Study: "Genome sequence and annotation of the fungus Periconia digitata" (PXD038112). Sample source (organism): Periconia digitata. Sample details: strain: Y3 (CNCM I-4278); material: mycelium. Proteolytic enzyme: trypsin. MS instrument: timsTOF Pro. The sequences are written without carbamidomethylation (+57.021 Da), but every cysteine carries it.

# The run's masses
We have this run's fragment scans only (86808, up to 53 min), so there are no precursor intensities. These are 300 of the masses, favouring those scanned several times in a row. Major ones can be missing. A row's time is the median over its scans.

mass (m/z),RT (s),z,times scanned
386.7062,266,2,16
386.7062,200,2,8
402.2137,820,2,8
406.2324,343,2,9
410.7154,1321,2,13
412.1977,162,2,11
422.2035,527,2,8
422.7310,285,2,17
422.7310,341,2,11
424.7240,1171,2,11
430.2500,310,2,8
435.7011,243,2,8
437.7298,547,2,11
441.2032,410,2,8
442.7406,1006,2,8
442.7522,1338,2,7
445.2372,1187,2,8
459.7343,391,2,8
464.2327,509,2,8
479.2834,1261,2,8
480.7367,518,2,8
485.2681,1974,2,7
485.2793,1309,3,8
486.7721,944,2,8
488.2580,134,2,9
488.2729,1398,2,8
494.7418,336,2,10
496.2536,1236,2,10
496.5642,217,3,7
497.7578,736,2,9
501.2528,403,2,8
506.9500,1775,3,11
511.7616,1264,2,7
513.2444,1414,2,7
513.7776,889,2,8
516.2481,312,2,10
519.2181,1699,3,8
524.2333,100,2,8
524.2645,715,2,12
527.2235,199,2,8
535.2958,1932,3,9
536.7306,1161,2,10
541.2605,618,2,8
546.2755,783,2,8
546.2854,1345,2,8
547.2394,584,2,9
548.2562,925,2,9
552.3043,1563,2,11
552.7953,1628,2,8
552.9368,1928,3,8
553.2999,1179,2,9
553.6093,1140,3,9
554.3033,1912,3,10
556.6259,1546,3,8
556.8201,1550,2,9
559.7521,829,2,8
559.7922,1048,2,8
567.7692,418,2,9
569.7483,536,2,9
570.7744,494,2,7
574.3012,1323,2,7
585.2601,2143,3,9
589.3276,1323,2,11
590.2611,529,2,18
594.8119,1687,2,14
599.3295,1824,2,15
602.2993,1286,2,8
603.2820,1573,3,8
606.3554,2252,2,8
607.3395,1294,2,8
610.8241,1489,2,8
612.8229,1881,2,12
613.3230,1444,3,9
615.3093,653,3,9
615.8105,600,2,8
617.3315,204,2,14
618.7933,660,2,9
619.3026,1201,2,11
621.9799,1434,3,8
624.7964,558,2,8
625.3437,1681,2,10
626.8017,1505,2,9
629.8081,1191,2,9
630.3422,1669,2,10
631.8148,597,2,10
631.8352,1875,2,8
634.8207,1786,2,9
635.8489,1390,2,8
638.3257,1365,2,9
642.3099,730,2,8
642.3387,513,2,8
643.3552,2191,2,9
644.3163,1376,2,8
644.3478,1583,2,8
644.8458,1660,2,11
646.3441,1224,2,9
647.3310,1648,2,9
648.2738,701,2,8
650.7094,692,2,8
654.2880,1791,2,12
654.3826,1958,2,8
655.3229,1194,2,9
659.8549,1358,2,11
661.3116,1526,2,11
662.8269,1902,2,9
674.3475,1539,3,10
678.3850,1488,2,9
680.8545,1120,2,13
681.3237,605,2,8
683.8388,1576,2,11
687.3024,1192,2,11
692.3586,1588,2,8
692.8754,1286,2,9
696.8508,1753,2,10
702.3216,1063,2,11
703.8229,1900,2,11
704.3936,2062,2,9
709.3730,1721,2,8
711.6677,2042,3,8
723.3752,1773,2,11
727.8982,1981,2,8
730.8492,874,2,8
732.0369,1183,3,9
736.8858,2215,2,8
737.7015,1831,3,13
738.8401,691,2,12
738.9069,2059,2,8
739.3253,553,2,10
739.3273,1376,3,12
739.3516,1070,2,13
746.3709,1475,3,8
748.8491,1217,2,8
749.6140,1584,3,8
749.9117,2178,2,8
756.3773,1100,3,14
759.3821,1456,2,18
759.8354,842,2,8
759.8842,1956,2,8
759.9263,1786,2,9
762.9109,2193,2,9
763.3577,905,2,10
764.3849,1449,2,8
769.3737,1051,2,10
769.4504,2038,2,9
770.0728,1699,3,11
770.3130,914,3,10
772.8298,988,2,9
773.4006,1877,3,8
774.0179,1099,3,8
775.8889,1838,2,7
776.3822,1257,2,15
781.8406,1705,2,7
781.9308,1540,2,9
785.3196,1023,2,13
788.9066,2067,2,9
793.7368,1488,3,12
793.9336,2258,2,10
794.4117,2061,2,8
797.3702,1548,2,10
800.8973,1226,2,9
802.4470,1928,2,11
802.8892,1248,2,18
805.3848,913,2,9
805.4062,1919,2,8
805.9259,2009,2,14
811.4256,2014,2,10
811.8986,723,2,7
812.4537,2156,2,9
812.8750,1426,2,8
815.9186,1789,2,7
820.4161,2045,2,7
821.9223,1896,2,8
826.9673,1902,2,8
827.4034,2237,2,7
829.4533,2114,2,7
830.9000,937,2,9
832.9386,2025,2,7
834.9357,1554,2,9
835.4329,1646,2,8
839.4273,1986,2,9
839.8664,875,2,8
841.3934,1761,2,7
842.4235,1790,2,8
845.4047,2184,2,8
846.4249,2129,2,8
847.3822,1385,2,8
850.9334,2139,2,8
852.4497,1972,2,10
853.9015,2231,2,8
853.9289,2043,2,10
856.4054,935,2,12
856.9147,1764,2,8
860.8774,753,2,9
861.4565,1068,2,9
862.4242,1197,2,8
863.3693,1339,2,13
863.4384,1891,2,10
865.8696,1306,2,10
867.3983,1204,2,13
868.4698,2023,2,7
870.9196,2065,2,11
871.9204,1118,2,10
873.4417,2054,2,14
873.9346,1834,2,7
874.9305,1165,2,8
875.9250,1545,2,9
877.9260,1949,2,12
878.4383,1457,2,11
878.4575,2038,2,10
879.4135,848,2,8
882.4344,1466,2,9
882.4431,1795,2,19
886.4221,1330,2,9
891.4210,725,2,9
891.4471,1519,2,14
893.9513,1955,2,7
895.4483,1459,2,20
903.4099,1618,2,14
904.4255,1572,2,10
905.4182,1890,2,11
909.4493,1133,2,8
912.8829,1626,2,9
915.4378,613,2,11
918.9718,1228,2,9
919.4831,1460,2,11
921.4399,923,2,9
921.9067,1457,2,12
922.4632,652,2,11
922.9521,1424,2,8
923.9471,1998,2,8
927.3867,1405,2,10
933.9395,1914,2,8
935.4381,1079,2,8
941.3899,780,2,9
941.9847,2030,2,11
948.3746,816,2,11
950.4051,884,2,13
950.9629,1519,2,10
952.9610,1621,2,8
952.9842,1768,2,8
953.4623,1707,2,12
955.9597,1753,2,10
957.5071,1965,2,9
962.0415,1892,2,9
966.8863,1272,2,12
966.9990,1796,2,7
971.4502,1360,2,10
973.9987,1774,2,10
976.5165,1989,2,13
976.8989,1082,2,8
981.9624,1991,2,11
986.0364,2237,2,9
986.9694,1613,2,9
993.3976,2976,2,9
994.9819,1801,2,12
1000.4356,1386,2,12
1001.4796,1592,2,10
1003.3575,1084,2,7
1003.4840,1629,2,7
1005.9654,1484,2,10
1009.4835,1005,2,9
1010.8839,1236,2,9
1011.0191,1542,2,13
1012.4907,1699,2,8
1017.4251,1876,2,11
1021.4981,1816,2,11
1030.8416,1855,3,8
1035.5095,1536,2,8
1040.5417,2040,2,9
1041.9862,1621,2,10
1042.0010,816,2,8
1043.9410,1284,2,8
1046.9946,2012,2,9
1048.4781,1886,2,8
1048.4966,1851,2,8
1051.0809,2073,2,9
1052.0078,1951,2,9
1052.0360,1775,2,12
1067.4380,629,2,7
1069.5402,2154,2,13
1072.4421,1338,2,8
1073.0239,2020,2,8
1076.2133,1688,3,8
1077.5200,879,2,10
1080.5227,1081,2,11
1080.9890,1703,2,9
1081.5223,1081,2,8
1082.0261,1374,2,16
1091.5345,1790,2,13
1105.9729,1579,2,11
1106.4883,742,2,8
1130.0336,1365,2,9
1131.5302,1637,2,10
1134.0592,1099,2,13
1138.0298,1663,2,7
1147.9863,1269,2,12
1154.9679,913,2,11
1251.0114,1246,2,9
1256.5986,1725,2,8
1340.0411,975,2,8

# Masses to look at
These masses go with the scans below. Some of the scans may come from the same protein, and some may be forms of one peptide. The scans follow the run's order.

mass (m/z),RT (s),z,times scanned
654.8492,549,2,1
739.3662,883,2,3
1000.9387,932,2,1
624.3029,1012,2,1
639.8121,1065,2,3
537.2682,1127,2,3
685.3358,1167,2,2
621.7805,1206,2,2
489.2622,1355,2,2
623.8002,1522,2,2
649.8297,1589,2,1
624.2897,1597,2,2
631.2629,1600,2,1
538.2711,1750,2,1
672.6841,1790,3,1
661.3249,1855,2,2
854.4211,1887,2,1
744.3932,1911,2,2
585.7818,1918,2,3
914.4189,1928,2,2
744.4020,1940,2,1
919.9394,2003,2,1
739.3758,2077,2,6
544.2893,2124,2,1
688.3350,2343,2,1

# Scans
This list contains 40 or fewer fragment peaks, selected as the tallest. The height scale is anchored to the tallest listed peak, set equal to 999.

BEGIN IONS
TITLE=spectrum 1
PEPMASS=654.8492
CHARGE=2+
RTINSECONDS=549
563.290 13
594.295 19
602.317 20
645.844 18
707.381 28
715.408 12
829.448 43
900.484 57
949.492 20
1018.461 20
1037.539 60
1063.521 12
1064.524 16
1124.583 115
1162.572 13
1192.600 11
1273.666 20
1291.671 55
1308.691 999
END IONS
Leading candidate: ALSHANINQNVK (99%)
Protein: Glutamate pyruvate transaminase (PDIGIT_LOCUS4689, A0A9W4U9Q5)
What each peak is: 594.30 [b6] | 602.32 [y5] | 645.84 [p-H2O^2] | 707.38 [b7] | 715.41 [y6] | 829.45 [y7] | 900.48 [y8] | 949.49 [b9] | 1037.54 [y9] | 1063.52 [b10] | 1124.58 [y10] | 1162.57 [b11] | 1308.69 [p]

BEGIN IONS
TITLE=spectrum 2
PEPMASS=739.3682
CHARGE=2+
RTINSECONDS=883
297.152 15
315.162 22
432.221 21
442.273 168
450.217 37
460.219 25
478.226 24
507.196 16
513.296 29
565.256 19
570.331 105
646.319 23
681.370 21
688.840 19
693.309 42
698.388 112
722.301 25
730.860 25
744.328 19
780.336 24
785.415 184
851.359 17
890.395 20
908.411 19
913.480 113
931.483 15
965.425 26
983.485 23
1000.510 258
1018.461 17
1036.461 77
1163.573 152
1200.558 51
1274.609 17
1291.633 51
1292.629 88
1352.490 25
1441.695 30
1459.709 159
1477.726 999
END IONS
Leading candidate: SVGAYSQSQGAPGIR (99%)
Protein: Glutamate pyruvate transaminase (PDIGIT_LOCUS4689, A0A9W4U9Q5)
What each peak is: 297.15 [b4-H2O] | 315.16 [b4] | 442.27 [y4] | 460.22 [b5-H2O] | 478.23 [b5] | 565.26 [b6] | 570.33 [y6] | 646.32 [y13^2] | 681.37 [y7-NH3] | 693.31 [b7] | 698.39 [y7] | 730.86 [p-NH3^2] | 785.42 [y8] | 890.40 [b9-H2O] | 908.41 [b9] | 913.48 [y9] | 965.43 [b10] | 983.49 [y10-NH3] | 1000.51 [y10] | 1018.46 [b11-H2O] | 1036.46 [b11] | 1163.57 [y11] | 1274.61 [y13-NH3] | 1291.63 [y13] | 1477.73 [p]

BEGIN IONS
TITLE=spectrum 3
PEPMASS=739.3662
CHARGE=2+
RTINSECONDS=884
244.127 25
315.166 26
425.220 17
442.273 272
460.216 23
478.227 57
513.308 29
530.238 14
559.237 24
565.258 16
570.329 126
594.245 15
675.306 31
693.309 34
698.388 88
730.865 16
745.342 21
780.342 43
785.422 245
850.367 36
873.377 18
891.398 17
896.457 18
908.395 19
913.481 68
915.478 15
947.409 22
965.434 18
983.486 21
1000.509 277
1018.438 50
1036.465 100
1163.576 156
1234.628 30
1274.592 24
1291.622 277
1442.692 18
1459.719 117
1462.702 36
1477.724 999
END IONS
Same precursor as scan 2 and at about the same time. The peaks in common include that scan's y4, y6, y7, y8, y9, y10, y11 and y13.
Leading candidate: SVGAYSQSQGAPGIR (99%)
Protein: Glutamate pyruvate transaminase (PDIGIT_LOCUS4689, A0A9W4U9Q5)
What each peak is: 244.13 [b3] | 315.17 [b4] | 442.27 [y4] | 460.22 [b5-H2O] | 478.23 [b5] | 513.31 [y5] | 565.26 [b6] | 570.33 [y6] | 675.31 [b7-H2O] | 693.31 [b7] | 698.39 [y7] | 730.87 [p-NH3^2] | 780.34 [b8] | 785.42 [y8] | 891.40 [b9-NH3] | 896.46 [y9-NH3] | 908.40 [b9] | 913.48 [y9] | 947.41 [b10-H2O] | 965.43 [b10] | 983.49 [y10-NH3] | 1000.51 [y10] | 1018.44 [b11-H2O] | 1036.47 [b11] | 1163.58 [y11] | 1234.63 [y12] | 1274.59 [y13-NH3] | 1291.62 [y13] | 1477.72 [p]

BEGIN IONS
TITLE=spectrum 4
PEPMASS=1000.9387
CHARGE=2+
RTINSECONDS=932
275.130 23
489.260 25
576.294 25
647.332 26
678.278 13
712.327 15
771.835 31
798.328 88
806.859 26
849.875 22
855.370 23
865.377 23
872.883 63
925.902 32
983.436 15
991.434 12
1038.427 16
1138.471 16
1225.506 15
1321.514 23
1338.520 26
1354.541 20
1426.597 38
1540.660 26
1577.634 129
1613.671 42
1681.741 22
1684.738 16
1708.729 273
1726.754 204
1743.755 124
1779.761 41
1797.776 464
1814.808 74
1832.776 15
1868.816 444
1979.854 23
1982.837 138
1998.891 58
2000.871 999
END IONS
Leading candidate: unidentified

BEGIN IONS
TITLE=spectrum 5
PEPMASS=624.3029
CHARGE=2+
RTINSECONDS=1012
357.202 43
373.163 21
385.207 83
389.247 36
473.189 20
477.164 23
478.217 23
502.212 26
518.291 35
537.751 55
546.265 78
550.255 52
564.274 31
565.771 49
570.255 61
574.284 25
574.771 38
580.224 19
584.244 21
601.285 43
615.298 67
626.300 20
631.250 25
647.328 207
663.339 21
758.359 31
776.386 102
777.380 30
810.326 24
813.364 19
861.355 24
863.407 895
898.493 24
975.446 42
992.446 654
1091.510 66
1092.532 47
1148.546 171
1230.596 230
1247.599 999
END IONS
Leading candidate: VGVESEEELTR (99%)
Protein: YjgF-like protein (PDIGIT_LOCUS2862, A0A9W4U6Q5)
What each peak is: 385.21 [b4] | 389.25 [y3] | 518.29 [y4] | 537.75 [y9-NH3^2] | 546.27 [y9^2] | 565.77 [y10-H2O^2] | 574.77 [y10^2] | 601.29 [b6] | 615.30 [p-H2O^2] | 647.33 [y5] | 758.36 [y6-H2O] | 776.39 [y6] | 863.41 [y7] | 975.45 [y8-NH3] | 992.45 [y8] | 1091.51 [y9] | 1148.55 [y10] | 1247.60 [p]

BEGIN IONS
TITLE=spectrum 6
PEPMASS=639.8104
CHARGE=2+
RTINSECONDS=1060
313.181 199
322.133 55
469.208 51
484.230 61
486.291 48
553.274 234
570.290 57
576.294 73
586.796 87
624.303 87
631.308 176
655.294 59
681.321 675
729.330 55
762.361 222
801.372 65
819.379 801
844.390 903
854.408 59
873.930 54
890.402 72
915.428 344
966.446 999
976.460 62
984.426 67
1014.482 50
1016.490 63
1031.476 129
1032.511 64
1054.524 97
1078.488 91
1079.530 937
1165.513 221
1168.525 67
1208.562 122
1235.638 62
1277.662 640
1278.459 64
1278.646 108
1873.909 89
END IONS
Leading candidate: AQIFGGEGSEGVK (90%)
Protein: ESCRT-II complex subunit VPS25 (PDIGIT_LOCUS618, A0A9W4U1B1)
What each peak is: 313.18 [b3] | 576.29 [y6] | 631.31 [p-NH3^2] | 762.36 [y8] | 801.37 [y9-H2O] | 819.38 [y9] | 966.45 [y10] | 1079.53 [y11]

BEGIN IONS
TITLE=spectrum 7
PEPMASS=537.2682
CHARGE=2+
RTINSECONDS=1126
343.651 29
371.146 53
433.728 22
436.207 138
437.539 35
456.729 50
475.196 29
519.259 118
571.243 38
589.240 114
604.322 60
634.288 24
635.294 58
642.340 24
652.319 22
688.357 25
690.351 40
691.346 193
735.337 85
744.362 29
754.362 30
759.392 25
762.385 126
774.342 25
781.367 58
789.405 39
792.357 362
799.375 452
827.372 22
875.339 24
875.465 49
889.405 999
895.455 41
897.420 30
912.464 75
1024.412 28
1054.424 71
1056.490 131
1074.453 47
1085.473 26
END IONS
Leading candidate: LAPGTDWTGR (99%)
Protein: Glutamate pyruvate transaminase (PDIGIT_LOCUS4689, A0A9W4U9Q5)
What each peak is: 436.21 [y8-H2O^2] | 519.26 [y4] | 634.29 [y5] | 735.34 [y6] | 774.34 [y7-H2O] | 792.36 [y7] | 889.41 [y8]

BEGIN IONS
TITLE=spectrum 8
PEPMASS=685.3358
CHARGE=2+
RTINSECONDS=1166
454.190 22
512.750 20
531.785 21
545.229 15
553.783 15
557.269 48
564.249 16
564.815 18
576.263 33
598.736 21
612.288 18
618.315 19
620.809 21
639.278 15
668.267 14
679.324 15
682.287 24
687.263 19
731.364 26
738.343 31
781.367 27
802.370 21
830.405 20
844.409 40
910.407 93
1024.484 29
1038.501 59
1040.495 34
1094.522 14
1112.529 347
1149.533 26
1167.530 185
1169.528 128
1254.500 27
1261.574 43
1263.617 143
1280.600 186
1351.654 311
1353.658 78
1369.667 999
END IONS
Leading candidate: EKPGQFDHVELA (99%)
Protein: Glutamate pyruvate transaminase (PDIGIT_LOCUS4689, A0A9W4U9Q5)
What each peak is: 545.23 [internal PGQFD] | 620.81 [y11^2] | 682.29 [internal PGQFDH] | 802.37 [b7] | 830.41 [y7] | 1038.50 [b9] | 1094.52 [y10-H2O] | 1112.53 [y10] | 1149.53 [b10-H2O] | 1167.53 [b10] | 1263.62 [b11-NH3] | 1280.60 [b11] | 1369.67 [p]

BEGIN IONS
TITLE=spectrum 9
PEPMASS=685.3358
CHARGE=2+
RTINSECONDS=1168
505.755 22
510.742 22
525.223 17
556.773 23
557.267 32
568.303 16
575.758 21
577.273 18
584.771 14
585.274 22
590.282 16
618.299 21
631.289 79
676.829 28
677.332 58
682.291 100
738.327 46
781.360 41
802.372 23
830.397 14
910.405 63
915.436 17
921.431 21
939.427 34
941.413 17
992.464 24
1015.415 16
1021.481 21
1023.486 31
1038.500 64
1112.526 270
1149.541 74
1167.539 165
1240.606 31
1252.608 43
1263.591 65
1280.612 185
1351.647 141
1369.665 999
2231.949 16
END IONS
The same precursor as scan 8 and at about the same time. Shared peaks include that scan's b7, b9, b10, b11, y7 and y10.
Leading candidate: EKPGQFDHVELA (99%)
Protein: Glutamate pyruvate transaminase (PDIGIT_LOCUS4689, A0A9W4U9Q5)
What each peak is: 510.74 [b9-H2O^2] | 556.77 [y10^2] | 568.30 [y5] | 575.76 [b10-NH3^2] | 676.83 [p-NH3^2] | 682.29 [internal PGQFDH] | 802.37 [b7] | 830.40 [y7] | 921.43 [b8-H2O] | 939.43 [b8] | 941.41 [y8-NH3] | 1021.48 [b9-NH3] | 1038.50 [b9] | 1112.53 [y10] | 1149.54 [b10-H2O] | 1167.54 [b10] | 1240.61 [y11] | 1263.59 [b11-NH3] | 1280.61 [b11] | 1369.67 [p]

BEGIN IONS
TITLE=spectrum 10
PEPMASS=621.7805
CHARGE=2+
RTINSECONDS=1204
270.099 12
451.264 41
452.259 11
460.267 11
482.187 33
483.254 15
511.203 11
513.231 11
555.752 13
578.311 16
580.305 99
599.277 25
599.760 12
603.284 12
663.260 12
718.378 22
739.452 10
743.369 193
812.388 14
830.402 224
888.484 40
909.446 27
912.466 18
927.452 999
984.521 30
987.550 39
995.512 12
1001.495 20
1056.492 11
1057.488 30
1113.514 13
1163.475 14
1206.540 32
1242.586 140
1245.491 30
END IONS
Leading candidate: EGEPSYELYR (99%)
Protein: Glutamate pyruvate transaminase (PDIGIT_LOCUS4689, A0A9W4U9Q5)
What each peak is: 451.26 [y3] | 482.19 [b5-H2O] | 580.31 [y4] | 663.26 [b6] | 743.37 [y5] | 812.39 [y6-H2O] | 830.40 [y6] | 909.45 [y7-H2O] | 927.45 [y7] | 1056.49 [y8] | 1113.51 [y9]

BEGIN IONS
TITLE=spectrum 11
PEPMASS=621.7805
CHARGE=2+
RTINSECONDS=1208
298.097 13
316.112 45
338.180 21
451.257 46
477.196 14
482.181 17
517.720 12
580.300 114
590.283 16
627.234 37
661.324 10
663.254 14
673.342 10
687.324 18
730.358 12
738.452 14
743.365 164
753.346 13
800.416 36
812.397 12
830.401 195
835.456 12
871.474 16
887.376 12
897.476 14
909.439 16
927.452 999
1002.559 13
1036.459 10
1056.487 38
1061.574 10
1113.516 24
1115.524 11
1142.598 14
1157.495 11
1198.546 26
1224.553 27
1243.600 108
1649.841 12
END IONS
Same precursor as scan 10 and at about the same time. The peaks in common include scan 10's b6, y3, y4, y5, y6, y7, y8 and y9.
Leading candidate: EGEPSYELYR (99%)
Protein: Glutamate pyruvate transaminase (PDIGIT_LOCUS4689, A0A9W4U9Q5)
What each peak is: 298.10 [b3-H2O] | 316.11 [b3] | 338.18 [y2] | 451.26 [y3] | 477.20 [internal EPSY] | 482.18 [b5-H2O] | 580.30 [y4] | 663.25 [b6] | 743.37 [y5] | 812.40 [y6-H2O] | 830.40 [y6] | 887.38 [b8-H2O] | 909.44 [y7-H2O] | 927.45 [y7] | 1056.49 [y8] | 1113.52 [y9]

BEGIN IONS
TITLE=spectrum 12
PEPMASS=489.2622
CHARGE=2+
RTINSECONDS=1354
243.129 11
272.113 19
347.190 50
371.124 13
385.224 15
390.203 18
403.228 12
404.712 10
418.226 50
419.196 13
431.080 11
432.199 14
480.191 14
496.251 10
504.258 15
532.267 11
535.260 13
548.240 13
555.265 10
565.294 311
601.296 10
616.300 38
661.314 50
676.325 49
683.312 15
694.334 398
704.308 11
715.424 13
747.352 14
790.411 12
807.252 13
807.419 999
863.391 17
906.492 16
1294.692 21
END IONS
Leading candidate: AVLEFAAEK (99%)
Protein: Glutamate pyruvate transaminase (PDIGIT_LOCUS4689, A0A9W4U9Q5)
What each peak is: 347.19 [y3] | 418.23 [y4] | 565.29 [y5] | 676.33 [y6-H2O] | 694.33 [y6] | 807.42 [y7] | 906.49 [y8]

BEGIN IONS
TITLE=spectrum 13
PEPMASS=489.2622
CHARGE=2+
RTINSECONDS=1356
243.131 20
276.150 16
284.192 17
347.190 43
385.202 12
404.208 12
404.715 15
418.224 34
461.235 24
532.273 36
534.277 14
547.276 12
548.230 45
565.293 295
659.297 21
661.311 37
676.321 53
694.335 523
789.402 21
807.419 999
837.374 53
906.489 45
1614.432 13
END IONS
The same precursor as scan 12 and at about the same time. Recurring here: scan 12's y3, y4, y5, y6, y7 and y8.
Leading candidate: AVLEFAAEK (99%)
Protein: Glutamate pyruvate transaminase (PDIGIT_LOCUS4689, A0A9W4U9Q5)
What each peak is: 243.13 [internal LE] | 276.15 [y2] | 284.19 [b3] | 347.19 [y3] | 404.21 [y7^2] | 418.22 [y4] | 461.24 [internal LEFA] | 547.28 [y5-H2O] | 565.29 [y5] | 676.32 [y6-H2O] | 694.34 [y6] | 789.40 [y7-H2O] | 807.42 [y7] | 906.49 [y8]

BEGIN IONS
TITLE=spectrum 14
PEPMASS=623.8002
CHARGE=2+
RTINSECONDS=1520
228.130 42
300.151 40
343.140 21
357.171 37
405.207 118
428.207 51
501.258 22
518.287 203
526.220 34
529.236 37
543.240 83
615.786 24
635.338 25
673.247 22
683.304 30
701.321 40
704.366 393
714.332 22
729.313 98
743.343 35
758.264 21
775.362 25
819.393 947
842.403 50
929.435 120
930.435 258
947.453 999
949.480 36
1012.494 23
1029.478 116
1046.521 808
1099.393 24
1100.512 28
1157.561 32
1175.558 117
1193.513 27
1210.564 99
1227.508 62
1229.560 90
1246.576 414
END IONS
Leading candidate: AEVQDWLSNGK (99%)
Protein: DSBA-like thioredoxin domain-containing protein (PDIGIT_LOCUS8097, A0A9W4UHC4)
What each peak is: 300.15 [b3] | 405.21 [y4] | 428.21 [b4] | 501.26 [y5-NH3] | 518.29 [y5] | 526.22 [b5-NH3] | 529.24 [internal VQDW] | 543.24 [b5] | 701.32 [a6] | 704.37 [y6] | 729.31 [b6] | 819.39 [y7] | 842.40 [b7] | 929.44 [b8] | 930.44 [y8-NH3] | 947.45 [y8] | 1029.48 [y9-NH3] | 1046.52 [y9] | 1100.51 [b10] | 1157.56 [y10-H2O] | 1175.56 [y10]

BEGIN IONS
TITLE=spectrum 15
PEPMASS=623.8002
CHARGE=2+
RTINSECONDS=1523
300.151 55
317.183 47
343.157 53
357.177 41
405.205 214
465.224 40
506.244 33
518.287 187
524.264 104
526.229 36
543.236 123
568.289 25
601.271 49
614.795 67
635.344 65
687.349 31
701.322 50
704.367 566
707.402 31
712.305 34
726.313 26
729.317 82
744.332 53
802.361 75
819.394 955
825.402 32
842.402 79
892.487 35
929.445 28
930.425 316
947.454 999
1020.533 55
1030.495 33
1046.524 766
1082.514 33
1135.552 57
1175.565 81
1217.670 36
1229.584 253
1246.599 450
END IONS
Same precursor as scan 14 and at about the same time. Recurring here: that scan's b8, y4, y5, y6, y7, y8, y9 and y10.
Leading candidate: AEVQDWLSNGK (99%)
Protein: DSBA-like thioredoxin domain-containing protein (PDIGIT_LOCUS8097, A0A9W4UHC4)
What each peak is: 300.15 [b3] | 343.16 [internal VQD] | 357.18 [internal EVQ] | 405.21 [y4] | 465.22 [y8-H2O^2] | 518.29 [y5] | 543.24 [b5] | 614.80 [p-H2O^2] | 687.35 [y6-NH3] | 701.32 [a6] | 704.37 [y6] | 729.32 [b6] | 802.36 [y7-NH3] | 819.39 [y7] | 842.40 [b7] | 929.45 [b8] | 930.43 [y8-NH3] | 947.45 [y8] | 1046.52 [y9] | 1175.57 [y10] | 1246.60 [p]

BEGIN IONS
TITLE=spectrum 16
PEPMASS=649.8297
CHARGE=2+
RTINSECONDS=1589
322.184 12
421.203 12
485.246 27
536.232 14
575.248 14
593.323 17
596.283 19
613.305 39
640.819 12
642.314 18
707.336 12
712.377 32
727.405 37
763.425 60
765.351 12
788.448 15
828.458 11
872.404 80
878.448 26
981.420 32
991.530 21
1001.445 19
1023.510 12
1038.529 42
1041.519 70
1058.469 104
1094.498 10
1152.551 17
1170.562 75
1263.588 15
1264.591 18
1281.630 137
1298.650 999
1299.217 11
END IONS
Leading candidate: KEYDGIFEGLK (99%)
Protein: Glutamate pyruvate transaminase (PDIGIT_LOCUS4689, A0A9W4U9Q5)
What each peak is: 421.20 [b3] | 536.23 [b4] | 575.25 [b5-H2O] | 593.32 [y5] | 640.82 [p-H2O^2] | 763.43 [y7] | 878.45 [y8] | 1023.51 [y9-H2O] | 1041.52 [y9] | 1152.55 [b10] | 1170.56 [y10] | 1298.65 [p]

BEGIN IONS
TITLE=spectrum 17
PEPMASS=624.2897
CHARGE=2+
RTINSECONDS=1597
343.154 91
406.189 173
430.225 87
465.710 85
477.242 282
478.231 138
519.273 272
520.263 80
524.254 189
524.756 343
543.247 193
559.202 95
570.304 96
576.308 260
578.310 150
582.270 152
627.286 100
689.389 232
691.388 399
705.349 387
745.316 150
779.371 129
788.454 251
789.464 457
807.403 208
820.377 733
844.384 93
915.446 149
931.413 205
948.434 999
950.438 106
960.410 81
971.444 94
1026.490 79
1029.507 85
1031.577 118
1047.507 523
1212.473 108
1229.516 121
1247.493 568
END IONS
Relative to scan 14, the neutral mass is about 0.98 Da heavier. Moved by the same mass: that scan's y4 to 406.19, y5 to 519.27, y6 to 705.35, y7 to 820.38, y8 to 948.43.
Leading candidate: AEVQDWLSN(+0.98)GK (90%)
Protein: DSBA-like thioredoxin domain-containing protein (PDIGIT_LOCUS8097, A0A9W4UHC4)
What each peak is: 406.19 [y4] | 465.71 [y8-H2O^2] | 519.27 [y5] | 524.25 [y9^2] | 705.35 [y6] | 820.38 [y7] | 931.41 [y8-NH3] | 948.43 [y8] | 1047.51 [y9]

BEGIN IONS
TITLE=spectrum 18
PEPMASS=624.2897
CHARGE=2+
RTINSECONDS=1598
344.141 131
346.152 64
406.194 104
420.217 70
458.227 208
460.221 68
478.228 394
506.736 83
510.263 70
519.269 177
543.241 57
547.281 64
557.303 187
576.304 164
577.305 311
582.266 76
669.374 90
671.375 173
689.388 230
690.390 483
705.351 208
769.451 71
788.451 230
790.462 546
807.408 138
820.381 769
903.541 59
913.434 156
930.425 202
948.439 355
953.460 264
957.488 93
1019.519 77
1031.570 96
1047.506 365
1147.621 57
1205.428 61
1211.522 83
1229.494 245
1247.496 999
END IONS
The same precursor as scan 17 and at about the same time. Shared peaks include scan 17's y4, y5, y6, y7, y8 and y9.
Leading candidate: AEVQDWLSN(+0.98)GK (95%)
Protein: DSBA-like thioredoxin domain-containing protein (PDIGIT_LOCUS8097, A0A9W4UHC4)
What each peak is: 406.19 [y4] | 519.27 [y5] | 543.24 [b5] | 705.35 [y6] | 820.38 [y7] | 930.43 [y8-H2O] | 948.44 [y8] | 1047.51 [y9]

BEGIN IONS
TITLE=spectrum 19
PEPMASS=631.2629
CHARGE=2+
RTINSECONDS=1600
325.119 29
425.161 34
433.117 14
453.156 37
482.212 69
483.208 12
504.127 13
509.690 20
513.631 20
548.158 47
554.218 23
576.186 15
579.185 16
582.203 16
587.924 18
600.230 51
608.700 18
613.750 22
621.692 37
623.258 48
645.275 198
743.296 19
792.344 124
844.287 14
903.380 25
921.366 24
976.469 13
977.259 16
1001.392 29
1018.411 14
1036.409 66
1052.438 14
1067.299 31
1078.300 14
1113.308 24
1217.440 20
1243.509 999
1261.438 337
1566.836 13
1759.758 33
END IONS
Leading candidate: QPDEFYCFR (99%)
Protein: Glutamate pyruvate transaminase (PDIGIT_LOCUS4689, A0A9W4U9Q5)
What each peak is: 453.16 [b4-NH3] | 482.21 [y3] | 600.23 [b5-NH3] | 645.28 [y4] | 792.34 [y5] | 903.38 [y6-H2O] | 1018.41 [y7-H2O] | 1036.41 [y7]

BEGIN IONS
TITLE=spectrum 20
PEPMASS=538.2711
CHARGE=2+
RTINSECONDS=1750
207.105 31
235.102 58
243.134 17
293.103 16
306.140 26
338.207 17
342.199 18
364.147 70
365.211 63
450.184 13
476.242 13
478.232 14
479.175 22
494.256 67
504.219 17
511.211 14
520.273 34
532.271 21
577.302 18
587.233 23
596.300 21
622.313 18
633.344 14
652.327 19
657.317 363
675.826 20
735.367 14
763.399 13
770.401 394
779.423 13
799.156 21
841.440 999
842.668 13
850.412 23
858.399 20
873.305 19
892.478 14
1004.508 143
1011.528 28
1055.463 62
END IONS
Leading candidate: AYALYEAFK (99%)
Protein: Glutamate pyruvate transaminase (PDIGIT_LOCUS4689, A0A9W4U9Q5)
What each peak is: 235.10 [b2] | 306.14 [b3] | 364.15 [internal YEA] | 365.21 [y3] | 476.24 [y4-H2O] | 494.26 [y4] | 511.21 [internal YEAF] | 657.32 [y5] | 770.40 [y6] | 841.44 [y7] | 1004.51 [y8]

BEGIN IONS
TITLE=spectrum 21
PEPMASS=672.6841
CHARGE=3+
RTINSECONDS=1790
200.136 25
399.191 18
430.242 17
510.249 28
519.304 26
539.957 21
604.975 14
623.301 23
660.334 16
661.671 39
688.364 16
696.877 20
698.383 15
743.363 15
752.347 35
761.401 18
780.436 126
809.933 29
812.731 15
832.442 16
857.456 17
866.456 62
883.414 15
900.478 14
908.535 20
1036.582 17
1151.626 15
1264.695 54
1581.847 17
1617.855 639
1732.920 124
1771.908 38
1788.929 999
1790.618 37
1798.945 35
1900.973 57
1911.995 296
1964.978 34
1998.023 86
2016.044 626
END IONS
Leading candidate: NIGNPQQLDQKPITFFR (99%)
Protein: Glutamate pyruvate transaminase (PDIGIT_LOCUS4689, A0A9W4U9Q5)
What each peak is: 200.14 [a2] | 399.19 [b4] | 688.36 [y11-NH3^2] | 696.88 [y11^2] | 780.44 [y6] | 857.46 [y14-H2O^2] | 866.46 [y14^2] | 908.54 [y7] | 1036.58 [y8] | 1151.63 [y9] | 1264.70 [y10] | 1617.86 [y13] | 1771.91 [y15-NH3] | 1788.93 [y15] | 2016.04 [p]

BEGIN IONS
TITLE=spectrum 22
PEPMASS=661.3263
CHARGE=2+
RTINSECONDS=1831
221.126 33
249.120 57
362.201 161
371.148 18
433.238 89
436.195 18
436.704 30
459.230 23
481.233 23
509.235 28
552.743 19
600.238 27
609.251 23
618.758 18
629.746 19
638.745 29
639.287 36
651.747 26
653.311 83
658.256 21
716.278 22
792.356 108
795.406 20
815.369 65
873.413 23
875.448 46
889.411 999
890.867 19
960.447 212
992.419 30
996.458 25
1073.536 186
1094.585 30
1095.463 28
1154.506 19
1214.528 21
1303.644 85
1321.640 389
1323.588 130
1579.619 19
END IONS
Leading candidate: TFLAPGTDWTGR (85%)
Protein: Glutamate pyruvate transaminase (PDIGIT_LOCUS4689, A0A9W4U9Q5)
What each peak is: 221.13 [a2] | 249.12 [b2] | 362.20 [b3] | 433.24 [b4] | 436.20 [y8-H2O^2] | 436.70 [y8-NH3^2] | 792.36 [y7] | 889.41 [y8] | 960.45 [y9] | 1073.54 [y10] | 1321.64 [p]

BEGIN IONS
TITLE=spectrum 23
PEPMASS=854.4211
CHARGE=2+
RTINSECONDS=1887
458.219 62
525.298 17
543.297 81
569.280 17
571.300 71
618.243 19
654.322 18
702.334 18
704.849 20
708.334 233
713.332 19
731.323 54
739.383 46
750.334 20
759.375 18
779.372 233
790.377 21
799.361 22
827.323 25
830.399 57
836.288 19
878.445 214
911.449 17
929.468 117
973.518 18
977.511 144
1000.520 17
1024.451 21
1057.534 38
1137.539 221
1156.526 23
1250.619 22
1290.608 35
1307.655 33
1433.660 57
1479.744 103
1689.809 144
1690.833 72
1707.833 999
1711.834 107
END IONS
Leading candidate: LDATGICVVAGSGFGQR (99%)
Protein: Glutamate pyruvate transaminase (PDIGIT_LOCUS4689, A0A9W4U9Q5)
What each peak is: 458.22 [b5] | 569.28 [y11^2] | 571.30 [b6] | 654.32 [y13^2] | 704.85 [y14^2] | 708.33 [y7] | 713.33 [b7-H2O] | 731.32 [b7] | 779.37 [y8] | 830.40 [b8] | 878.45 [y9] | 911.45 [b9-H2O] | 929.47 [b9] | 977.51 [y10] | 1000.52 [b10] | 1057.53 [b11] | 1137.54 [y11] | 1250.62 [y12] | 1290.61 [y13-NH3] | 1307.66 [y13] | 1479.74 [y15] | 1707.83 [p]

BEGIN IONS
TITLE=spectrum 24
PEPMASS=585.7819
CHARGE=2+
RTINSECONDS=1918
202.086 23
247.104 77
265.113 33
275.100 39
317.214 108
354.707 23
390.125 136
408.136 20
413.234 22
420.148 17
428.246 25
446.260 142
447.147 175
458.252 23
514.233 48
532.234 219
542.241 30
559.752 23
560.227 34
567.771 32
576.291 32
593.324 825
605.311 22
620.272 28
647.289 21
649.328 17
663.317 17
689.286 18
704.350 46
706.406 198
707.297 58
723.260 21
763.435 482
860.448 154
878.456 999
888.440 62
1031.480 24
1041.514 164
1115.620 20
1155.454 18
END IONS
Compared with scan 16, the neutral mass is about 128.10 Da lighter. Shared peaks include that scan's y5, y7, y8 and y9. Shifted by that mass: that scan's b4 to 408.14 (b3 here).
Leading candidate: EYDGIFEGLK (99%)
Protein: Glutamate pyruvate transaminase (PDIGIT_LOCUS4689, A0A9W4U9Q5)
What each peak is: 265.11 [a2] | 275.10 [b2-H2O] | 317.21 [y3] | 390.13 [b3-H2O] | 408.14 [b3] | 428.25 [y4-H2O] | 446.26 [y4] | 447.15 [b4-H2O] | 560.23 [b5-H2O] | 576.29 [y5-NH3] | 593.32 [y5] | 706.41 [y6] | 707.30 [b6-H2O] | 763.44 [y7] | 860.45 [y8-H2O] | 878.46 [y8] | 1041.51 [y9]

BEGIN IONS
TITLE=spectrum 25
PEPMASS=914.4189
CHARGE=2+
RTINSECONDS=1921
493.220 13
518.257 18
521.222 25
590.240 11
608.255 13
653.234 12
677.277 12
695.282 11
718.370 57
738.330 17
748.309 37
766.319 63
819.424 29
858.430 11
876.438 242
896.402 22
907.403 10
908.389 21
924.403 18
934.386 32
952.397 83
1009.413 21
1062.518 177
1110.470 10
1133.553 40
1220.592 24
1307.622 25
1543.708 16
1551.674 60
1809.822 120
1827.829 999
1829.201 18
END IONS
Leading candidate: YLDESSAWGTSLDEVR (99%)
Protein: Glutamate pyruvate transaminase (PDIGIT_LOCUS4689, A0A9W4U9Q5)
What each peak is: 518.26 [y4] | 521.22 [b4] | 590.24 [b5-H2O] | 608.26 [b5] | 677.28 [b6-H2O] | 695.28 [b6] | 718.37 [y6] | 738.33 [a7] | 748.31 [b7-H2O] | 766.32 [b7] | 819.42 [y7] | 858.43 [y8-H2O] | 876.44 [y8] | 924.40 [a8] | 934.39 [b8-H2O] | 952.40 [b8] | 1009.41 [b9] | 1062.52 [y9] | 1110.47 [b10] | 1133.55 [y10] | 1220.59 [y11] | 1307.62 [y12] | 1551.67 [y14] | 1827.83 [p]

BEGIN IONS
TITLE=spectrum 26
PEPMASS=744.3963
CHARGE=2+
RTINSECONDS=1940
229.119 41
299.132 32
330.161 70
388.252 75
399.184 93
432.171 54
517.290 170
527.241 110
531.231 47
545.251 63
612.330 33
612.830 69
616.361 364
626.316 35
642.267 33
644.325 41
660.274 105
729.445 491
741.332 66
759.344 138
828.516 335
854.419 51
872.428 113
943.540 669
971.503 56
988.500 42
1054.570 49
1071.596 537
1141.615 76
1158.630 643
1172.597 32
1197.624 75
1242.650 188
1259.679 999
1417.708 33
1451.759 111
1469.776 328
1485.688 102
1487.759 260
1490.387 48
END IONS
Leading candidate: DITSQDVLVEAAVK (99%)
Protein: DSBA-like thioredoxin domain-containing protein (PDIGIT_LOCUS8097, A0A9W4UHC4)
What each peak is: 229.12 [b2] | 330.16 [b3] | 388.25 [y4] | 399.18 [b4-H2O] | 432.17 [internal TSQD] | 517.29 [y5] | 527.24 [b5-H2O] | 545.25 [b5] | 616.36 [y6] | 642.27 [b6-H2O] | 660.27 [b6] | 729.45 [y7] | 741.33 [b7-H2O] | 759.34 [b7] | 828.52 [y8] | 854.42 [b8-H2O] | 872.43 [b8] | 943.54 [y9] | 971.50 [b9] | 1054.57 [y10-NH3] | 1071.60 [y10] | 1141.62 [y11-NH3] | 1158.63 [y11] | 1242.65 [y12-NH3] | 1259.68 [y12]

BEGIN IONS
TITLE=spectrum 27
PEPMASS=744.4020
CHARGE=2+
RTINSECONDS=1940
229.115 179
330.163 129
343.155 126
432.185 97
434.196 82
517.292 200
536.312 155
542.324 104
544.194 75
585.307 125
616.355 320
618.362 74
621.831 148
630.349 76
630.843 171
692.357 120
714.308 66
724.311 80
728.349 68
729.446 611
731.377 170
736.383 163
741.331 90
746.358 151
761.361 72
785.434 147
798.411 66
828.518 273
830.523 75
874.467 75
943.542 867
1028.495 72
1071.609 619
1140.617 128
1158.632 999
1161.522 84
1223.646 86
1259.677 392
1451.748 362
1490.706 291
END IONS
Same precursor as scan 26 and at about the same time. Recurring here: that scan's y5, y6, y7, y8, y9, y10, y11 and y12.
Leading candidate: DITSQDVLVEAAVK (99%)
Protein: DSBA-like thioredoxin domain-containing protein (PDIGIT_LOCUS8097, A0A9W4UHC4)
What each peak is: 229.12 [b2] | 330.16 [b3] | 517.29 [y5] | 536.31 [y10^2] | 616.36 [y6] | 621.83 [y12-NH3^2] | 630.35 [y12^2] | 729.45 [y7] | 741.33 [b7-H2O] | 828.52 [y8] | 943.54 [y9] | 1071.61 [y10] | 1140.62 [y11-H2O] | 1158.63 [y11] | 1259.68 [y12]

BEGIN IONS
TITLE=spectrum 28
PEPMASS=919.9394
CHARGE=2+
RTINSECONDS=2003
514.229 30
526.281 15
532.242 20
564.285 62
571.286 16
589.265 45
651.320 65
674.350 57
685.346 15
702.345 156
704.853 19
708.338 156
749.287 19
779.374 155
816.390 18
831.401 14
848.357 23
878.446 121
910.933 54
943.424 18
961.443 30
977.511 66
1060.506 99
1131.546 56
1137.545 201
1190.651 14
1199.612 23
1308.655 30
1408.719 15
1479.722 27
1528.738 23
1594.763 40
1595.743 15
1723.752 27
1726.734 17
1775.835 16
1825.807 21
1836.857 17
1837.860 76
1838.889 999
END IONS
Against scan 23, this peptide measures about 131.04 Da heavier. Recurring here: that scan's y7, y8, y9, y10, y11 and y14^2. Moved by the same mass: scan 23's b5 to 589.27 (b6 here), b6 to 702.35 (b7 here), b8 to 961.44 (b9 here), b9 to 1060.51 (b10 here), b10 to 1131.55 (b11 here).
Leading candidate: MLDATGICVVAGSGFGQR (99%)
Protein: Glutamate pyruvate transaminase (PDIGIT_LOCUS4689, A0A9W4U9Q5)
What each peak is: 514.23 [b5-H2O] | 532.24 [b5] | 564.29 [y5] | 589.27 [b6] | 651.32 [y6] | 674.35 [a7] | 702.35 [b7] | 704.85 [y14^2] | 708.34 [y7] | 779.37 [y8] | 878.45 [y9] | 910.93 [p-H2O^2] | 943.42 [b9-H2O] | 961.44 [b9] | 977.51 [y10] | 1060.51 [b10] | 1131.55 [b11] | 1137.55 [y11] | 1408.72 [y14] | 1594.76 [y16] | 1838.89 [p]

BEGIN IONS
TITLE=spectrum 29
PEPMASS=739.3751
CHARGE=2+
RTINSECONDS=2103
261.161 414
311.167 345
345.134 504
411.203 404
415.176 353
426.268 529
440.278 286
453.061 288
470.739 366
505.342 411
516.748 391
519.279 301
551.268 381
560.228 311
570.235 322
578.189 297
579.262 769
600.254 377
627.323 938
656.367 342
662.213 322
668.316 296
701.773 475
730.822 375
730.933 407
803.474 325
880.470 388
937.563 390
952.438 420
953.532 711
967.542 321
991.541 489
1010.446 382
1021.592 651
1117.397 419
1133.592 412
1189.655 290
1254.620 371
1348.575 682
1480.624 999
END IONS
Leading candidate: NIVVIADEVYQTN (50%)
Protein: Glutamate pyruvate transaminase (PDIGIT_LOCUS4689, A0A9W4U9Q5), if the peptide is right
What each peak is: 345.13 [y3-NH3] | 426.27 [b4] | 953.53 [b9]

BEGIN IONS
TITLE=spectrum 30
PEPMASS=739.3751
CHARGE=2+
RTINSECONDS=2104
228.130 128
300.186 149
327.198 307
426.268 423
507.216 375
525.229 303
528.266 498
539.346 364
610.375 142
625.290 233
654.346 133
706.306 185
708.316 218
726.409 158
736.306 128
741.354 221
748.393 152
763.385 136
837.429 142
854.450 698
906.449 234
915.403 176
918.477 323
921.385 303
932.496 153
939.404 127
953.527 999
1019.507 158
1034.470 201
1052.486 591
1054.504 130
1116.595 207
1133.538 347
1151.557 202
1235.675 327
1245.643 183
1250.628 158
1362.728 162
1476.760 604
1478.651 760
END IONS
Leading candidate: NIVVIADEVYQTN (99%)
Protein: Glutamate pyruvate transaminase (PDIGIT_LOCUS4689, A0A9W4U9Q5)
What each peak is: 228.13 [b2] | 327.20 [b3] | 426.27 [b4] | 507.22 [y4-H2O] | 525.23 [y4] | 539.35 [b5] | 736.31 [y6-NH3] | 837.43 [b8-NH3] | 854.45 [b8] | 921.39 [y8-H2O] | 939.40 [y8] | 953.53 [b9] | 1034.47 [y9-H2O] | 1052.49 [y9] | 1116.60 [b10] | 1133.54 [y10-H2O] | 1151.56 [y10] | 1250.63 [y11]

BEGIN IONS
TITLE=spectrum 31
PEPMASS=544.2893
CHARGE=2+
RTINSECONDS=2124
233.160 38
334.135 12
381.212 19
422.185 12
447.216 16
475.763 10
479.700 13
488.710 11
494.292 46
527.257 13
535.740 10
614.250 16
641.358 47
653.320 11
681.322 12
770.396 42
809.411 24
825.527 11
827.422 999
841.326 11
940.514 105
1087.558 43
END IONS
Leading candidate: FIGEFISFK (99%)
Protein: Glutamate pyruvate transaminase (PDIGIT_LOCUS4689, A0A9W4U9Q5)
What each peak is: 233.16 [a2] | 334.14 [internal GEF] | 381.21 [y3] | 447.22 [b4] | 494.29 [y4] | 641.36 [y5] | 770.40 [y6] | 809.41 [y7-H2O] | 827.42 [y7] | 940.51 [y8]

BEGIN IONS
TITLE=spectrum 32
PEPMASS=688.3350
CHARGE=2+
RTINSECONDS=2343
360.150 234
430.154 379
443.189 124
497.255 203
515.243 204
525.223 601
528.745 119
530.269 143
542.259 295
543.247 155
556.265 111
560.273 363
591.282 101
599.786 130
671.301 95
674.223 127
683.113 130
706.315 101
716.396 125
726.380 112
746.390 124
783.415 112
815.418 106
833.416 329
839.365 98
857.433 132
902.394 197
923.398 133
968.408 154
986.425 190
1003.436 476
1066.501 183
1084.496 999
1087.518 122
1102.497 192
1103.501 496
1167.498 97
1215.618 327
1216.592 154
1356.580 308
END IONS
Leading candidate: EANDLPFDTVIAA (80%)
Protein: Glutamate pyruvate transaminase (PDIGIT_LOCUS4689, A0A9W4U9Q5), if the peptide is right
What each peak is: 430.15 [b4] | 515.24 [a5] | 525.22 [b5-H2O] | 543.25 [b5] | 560.27 [internal PFDTV] | 815.42 [y8-H2O] | 902.39 [b8] | 986.43 [b9-NH3] | 1003.44 [b9] | 1084.50 [b10-H2O] | 1102.50 [b10]

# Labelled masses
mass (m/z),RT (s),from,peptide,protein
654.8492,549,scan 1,ALSHANINQNVK,Glutamate pyruvate transaminase (A0A9W4U9Q5)
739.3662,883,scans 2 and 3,SVGAYSQSQGAPGIR,Glutamate pyruvate transaminase (A0A9W4U9Q5)
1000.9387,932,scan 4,unknown,-
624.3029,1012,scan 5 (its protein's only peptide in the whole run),VGVESEEELTR,YjgF-like protein (A0A9W4U6Q5) (rests on one peptide)
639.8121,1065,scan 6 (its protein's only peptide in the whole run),AQIFGGEGSEGVK,ESCRT-II complex subunit VPS25 (A0A9W4U1B1) (rests on one peptide)
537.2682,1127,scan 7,LAPGTDWTGR,Glutamate pyruvate transaminase (A0A9W4U9Q5)
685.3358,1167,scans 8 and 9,EKPGQFDHVELA,Glutamate pyruvate transaminase (A0A9W4U9Q5)
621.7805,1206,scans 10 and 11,EGEPSYELYR,Glutamate pyruvate transaminase (A0A9W4U9Q5)
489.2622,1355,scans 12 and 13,AVLEFAAEK,Glutamate pyruvate transaminase (A0A9W4U9Q5)
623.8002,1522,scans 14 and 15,AEVQDWLSNGK,DSBA-like thioredoxin domain-containing protein (A0A9W4UHC4)
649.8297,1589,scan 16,KEYDGIFEGLK,Glutamate pyruvate transaminase (A0A9W4U9Q5)
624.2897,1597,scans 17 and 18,AEVQDWLSN(+0.98)GK,DSBA-like thioredoxin domain-containing protein (A0A9W4UHC4)
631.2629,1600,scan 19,QPDEFYCFR,Glutamate pyruvate transaminase (A0A9W4U9Q5)
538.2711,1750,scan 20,AYALYEAFK,Glutamate pyruvate transaminase (A0A9W4U9Q5)
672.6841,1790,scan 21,NIGNPQQLDQKPITFFR,Glutamate pyruvate transaminase (A0A9W4U9Q5)
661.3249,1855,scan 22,TFLAPGTDWTGR,Glutamate pyruvate transaminase (A0A9W4U9Q5)
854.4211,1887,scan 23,LDATGICVVAGSGFGQR,Glutamate pyruvate transaminase (A0A9W4U9Q5)
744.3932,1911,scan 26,DITSQDVLVEAAVK,DSBA-like thioredoxin domain-containing protein (A0A9W4UHC4)
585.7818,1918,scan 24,EYDGIFEGLK,Glutamate pyruvate transaminase (A0A9W4U9Q5)
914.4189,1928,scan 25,YLDESSAWGTSLDEVR,Glutamate pyruvate transaminase (A0A9W4U9Q5)
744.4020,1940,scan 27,DITSQDVLVEAAVK,DSBA-like thioredoxin domain-containing protein (A0A9W4UHC4)
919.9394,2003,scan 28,MLDATGICVVAGSGFGQR,Glutamate pyruvate transaminase (A0A9W4U9Q5)
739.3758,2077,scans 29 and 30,NIVVIADEVYQTN,Glutamate pyruvate transaminase (A0A9W4U9Q5)
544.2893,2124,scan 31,FIGEFISFK,Glutamate pyruvate transaminase (A0A9W4U9Q5)
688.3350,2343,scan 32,EANDLPFDTVIAA (uncertain),"Glutamate pyruvate transaminase (A0A9W4U9Q5), if the peptide is right"

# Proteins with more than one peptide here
- Scans 1, 2, 3, 7, 8, 9, 10, 11, 12, 13, 16, 19, 20, 21, 22, 23, 24, 25, 28, 30 and 31: 17 peptides of Glutamate pyruvate transaminase (PDIGIT_LOCUS4689, A0A9W4U9Q5). These scans cover residues 9-20, 58-74, 115-129, 199-214, 250-271, 273-281, 290-301, 361-381, 384-392, 428-454 and 463-474 of its 487 residues. Scans 29 and 32 may belong here too.
- Scans 14, 15, 17, 18, 26 and 27: 2 peptides of DSBA-like thioredoxin domain-containing protein (PDIGIT_LOCUS8097, A0A9W4UHC4). These scans cover residues 136-149 and 155-165 of its 229 residues.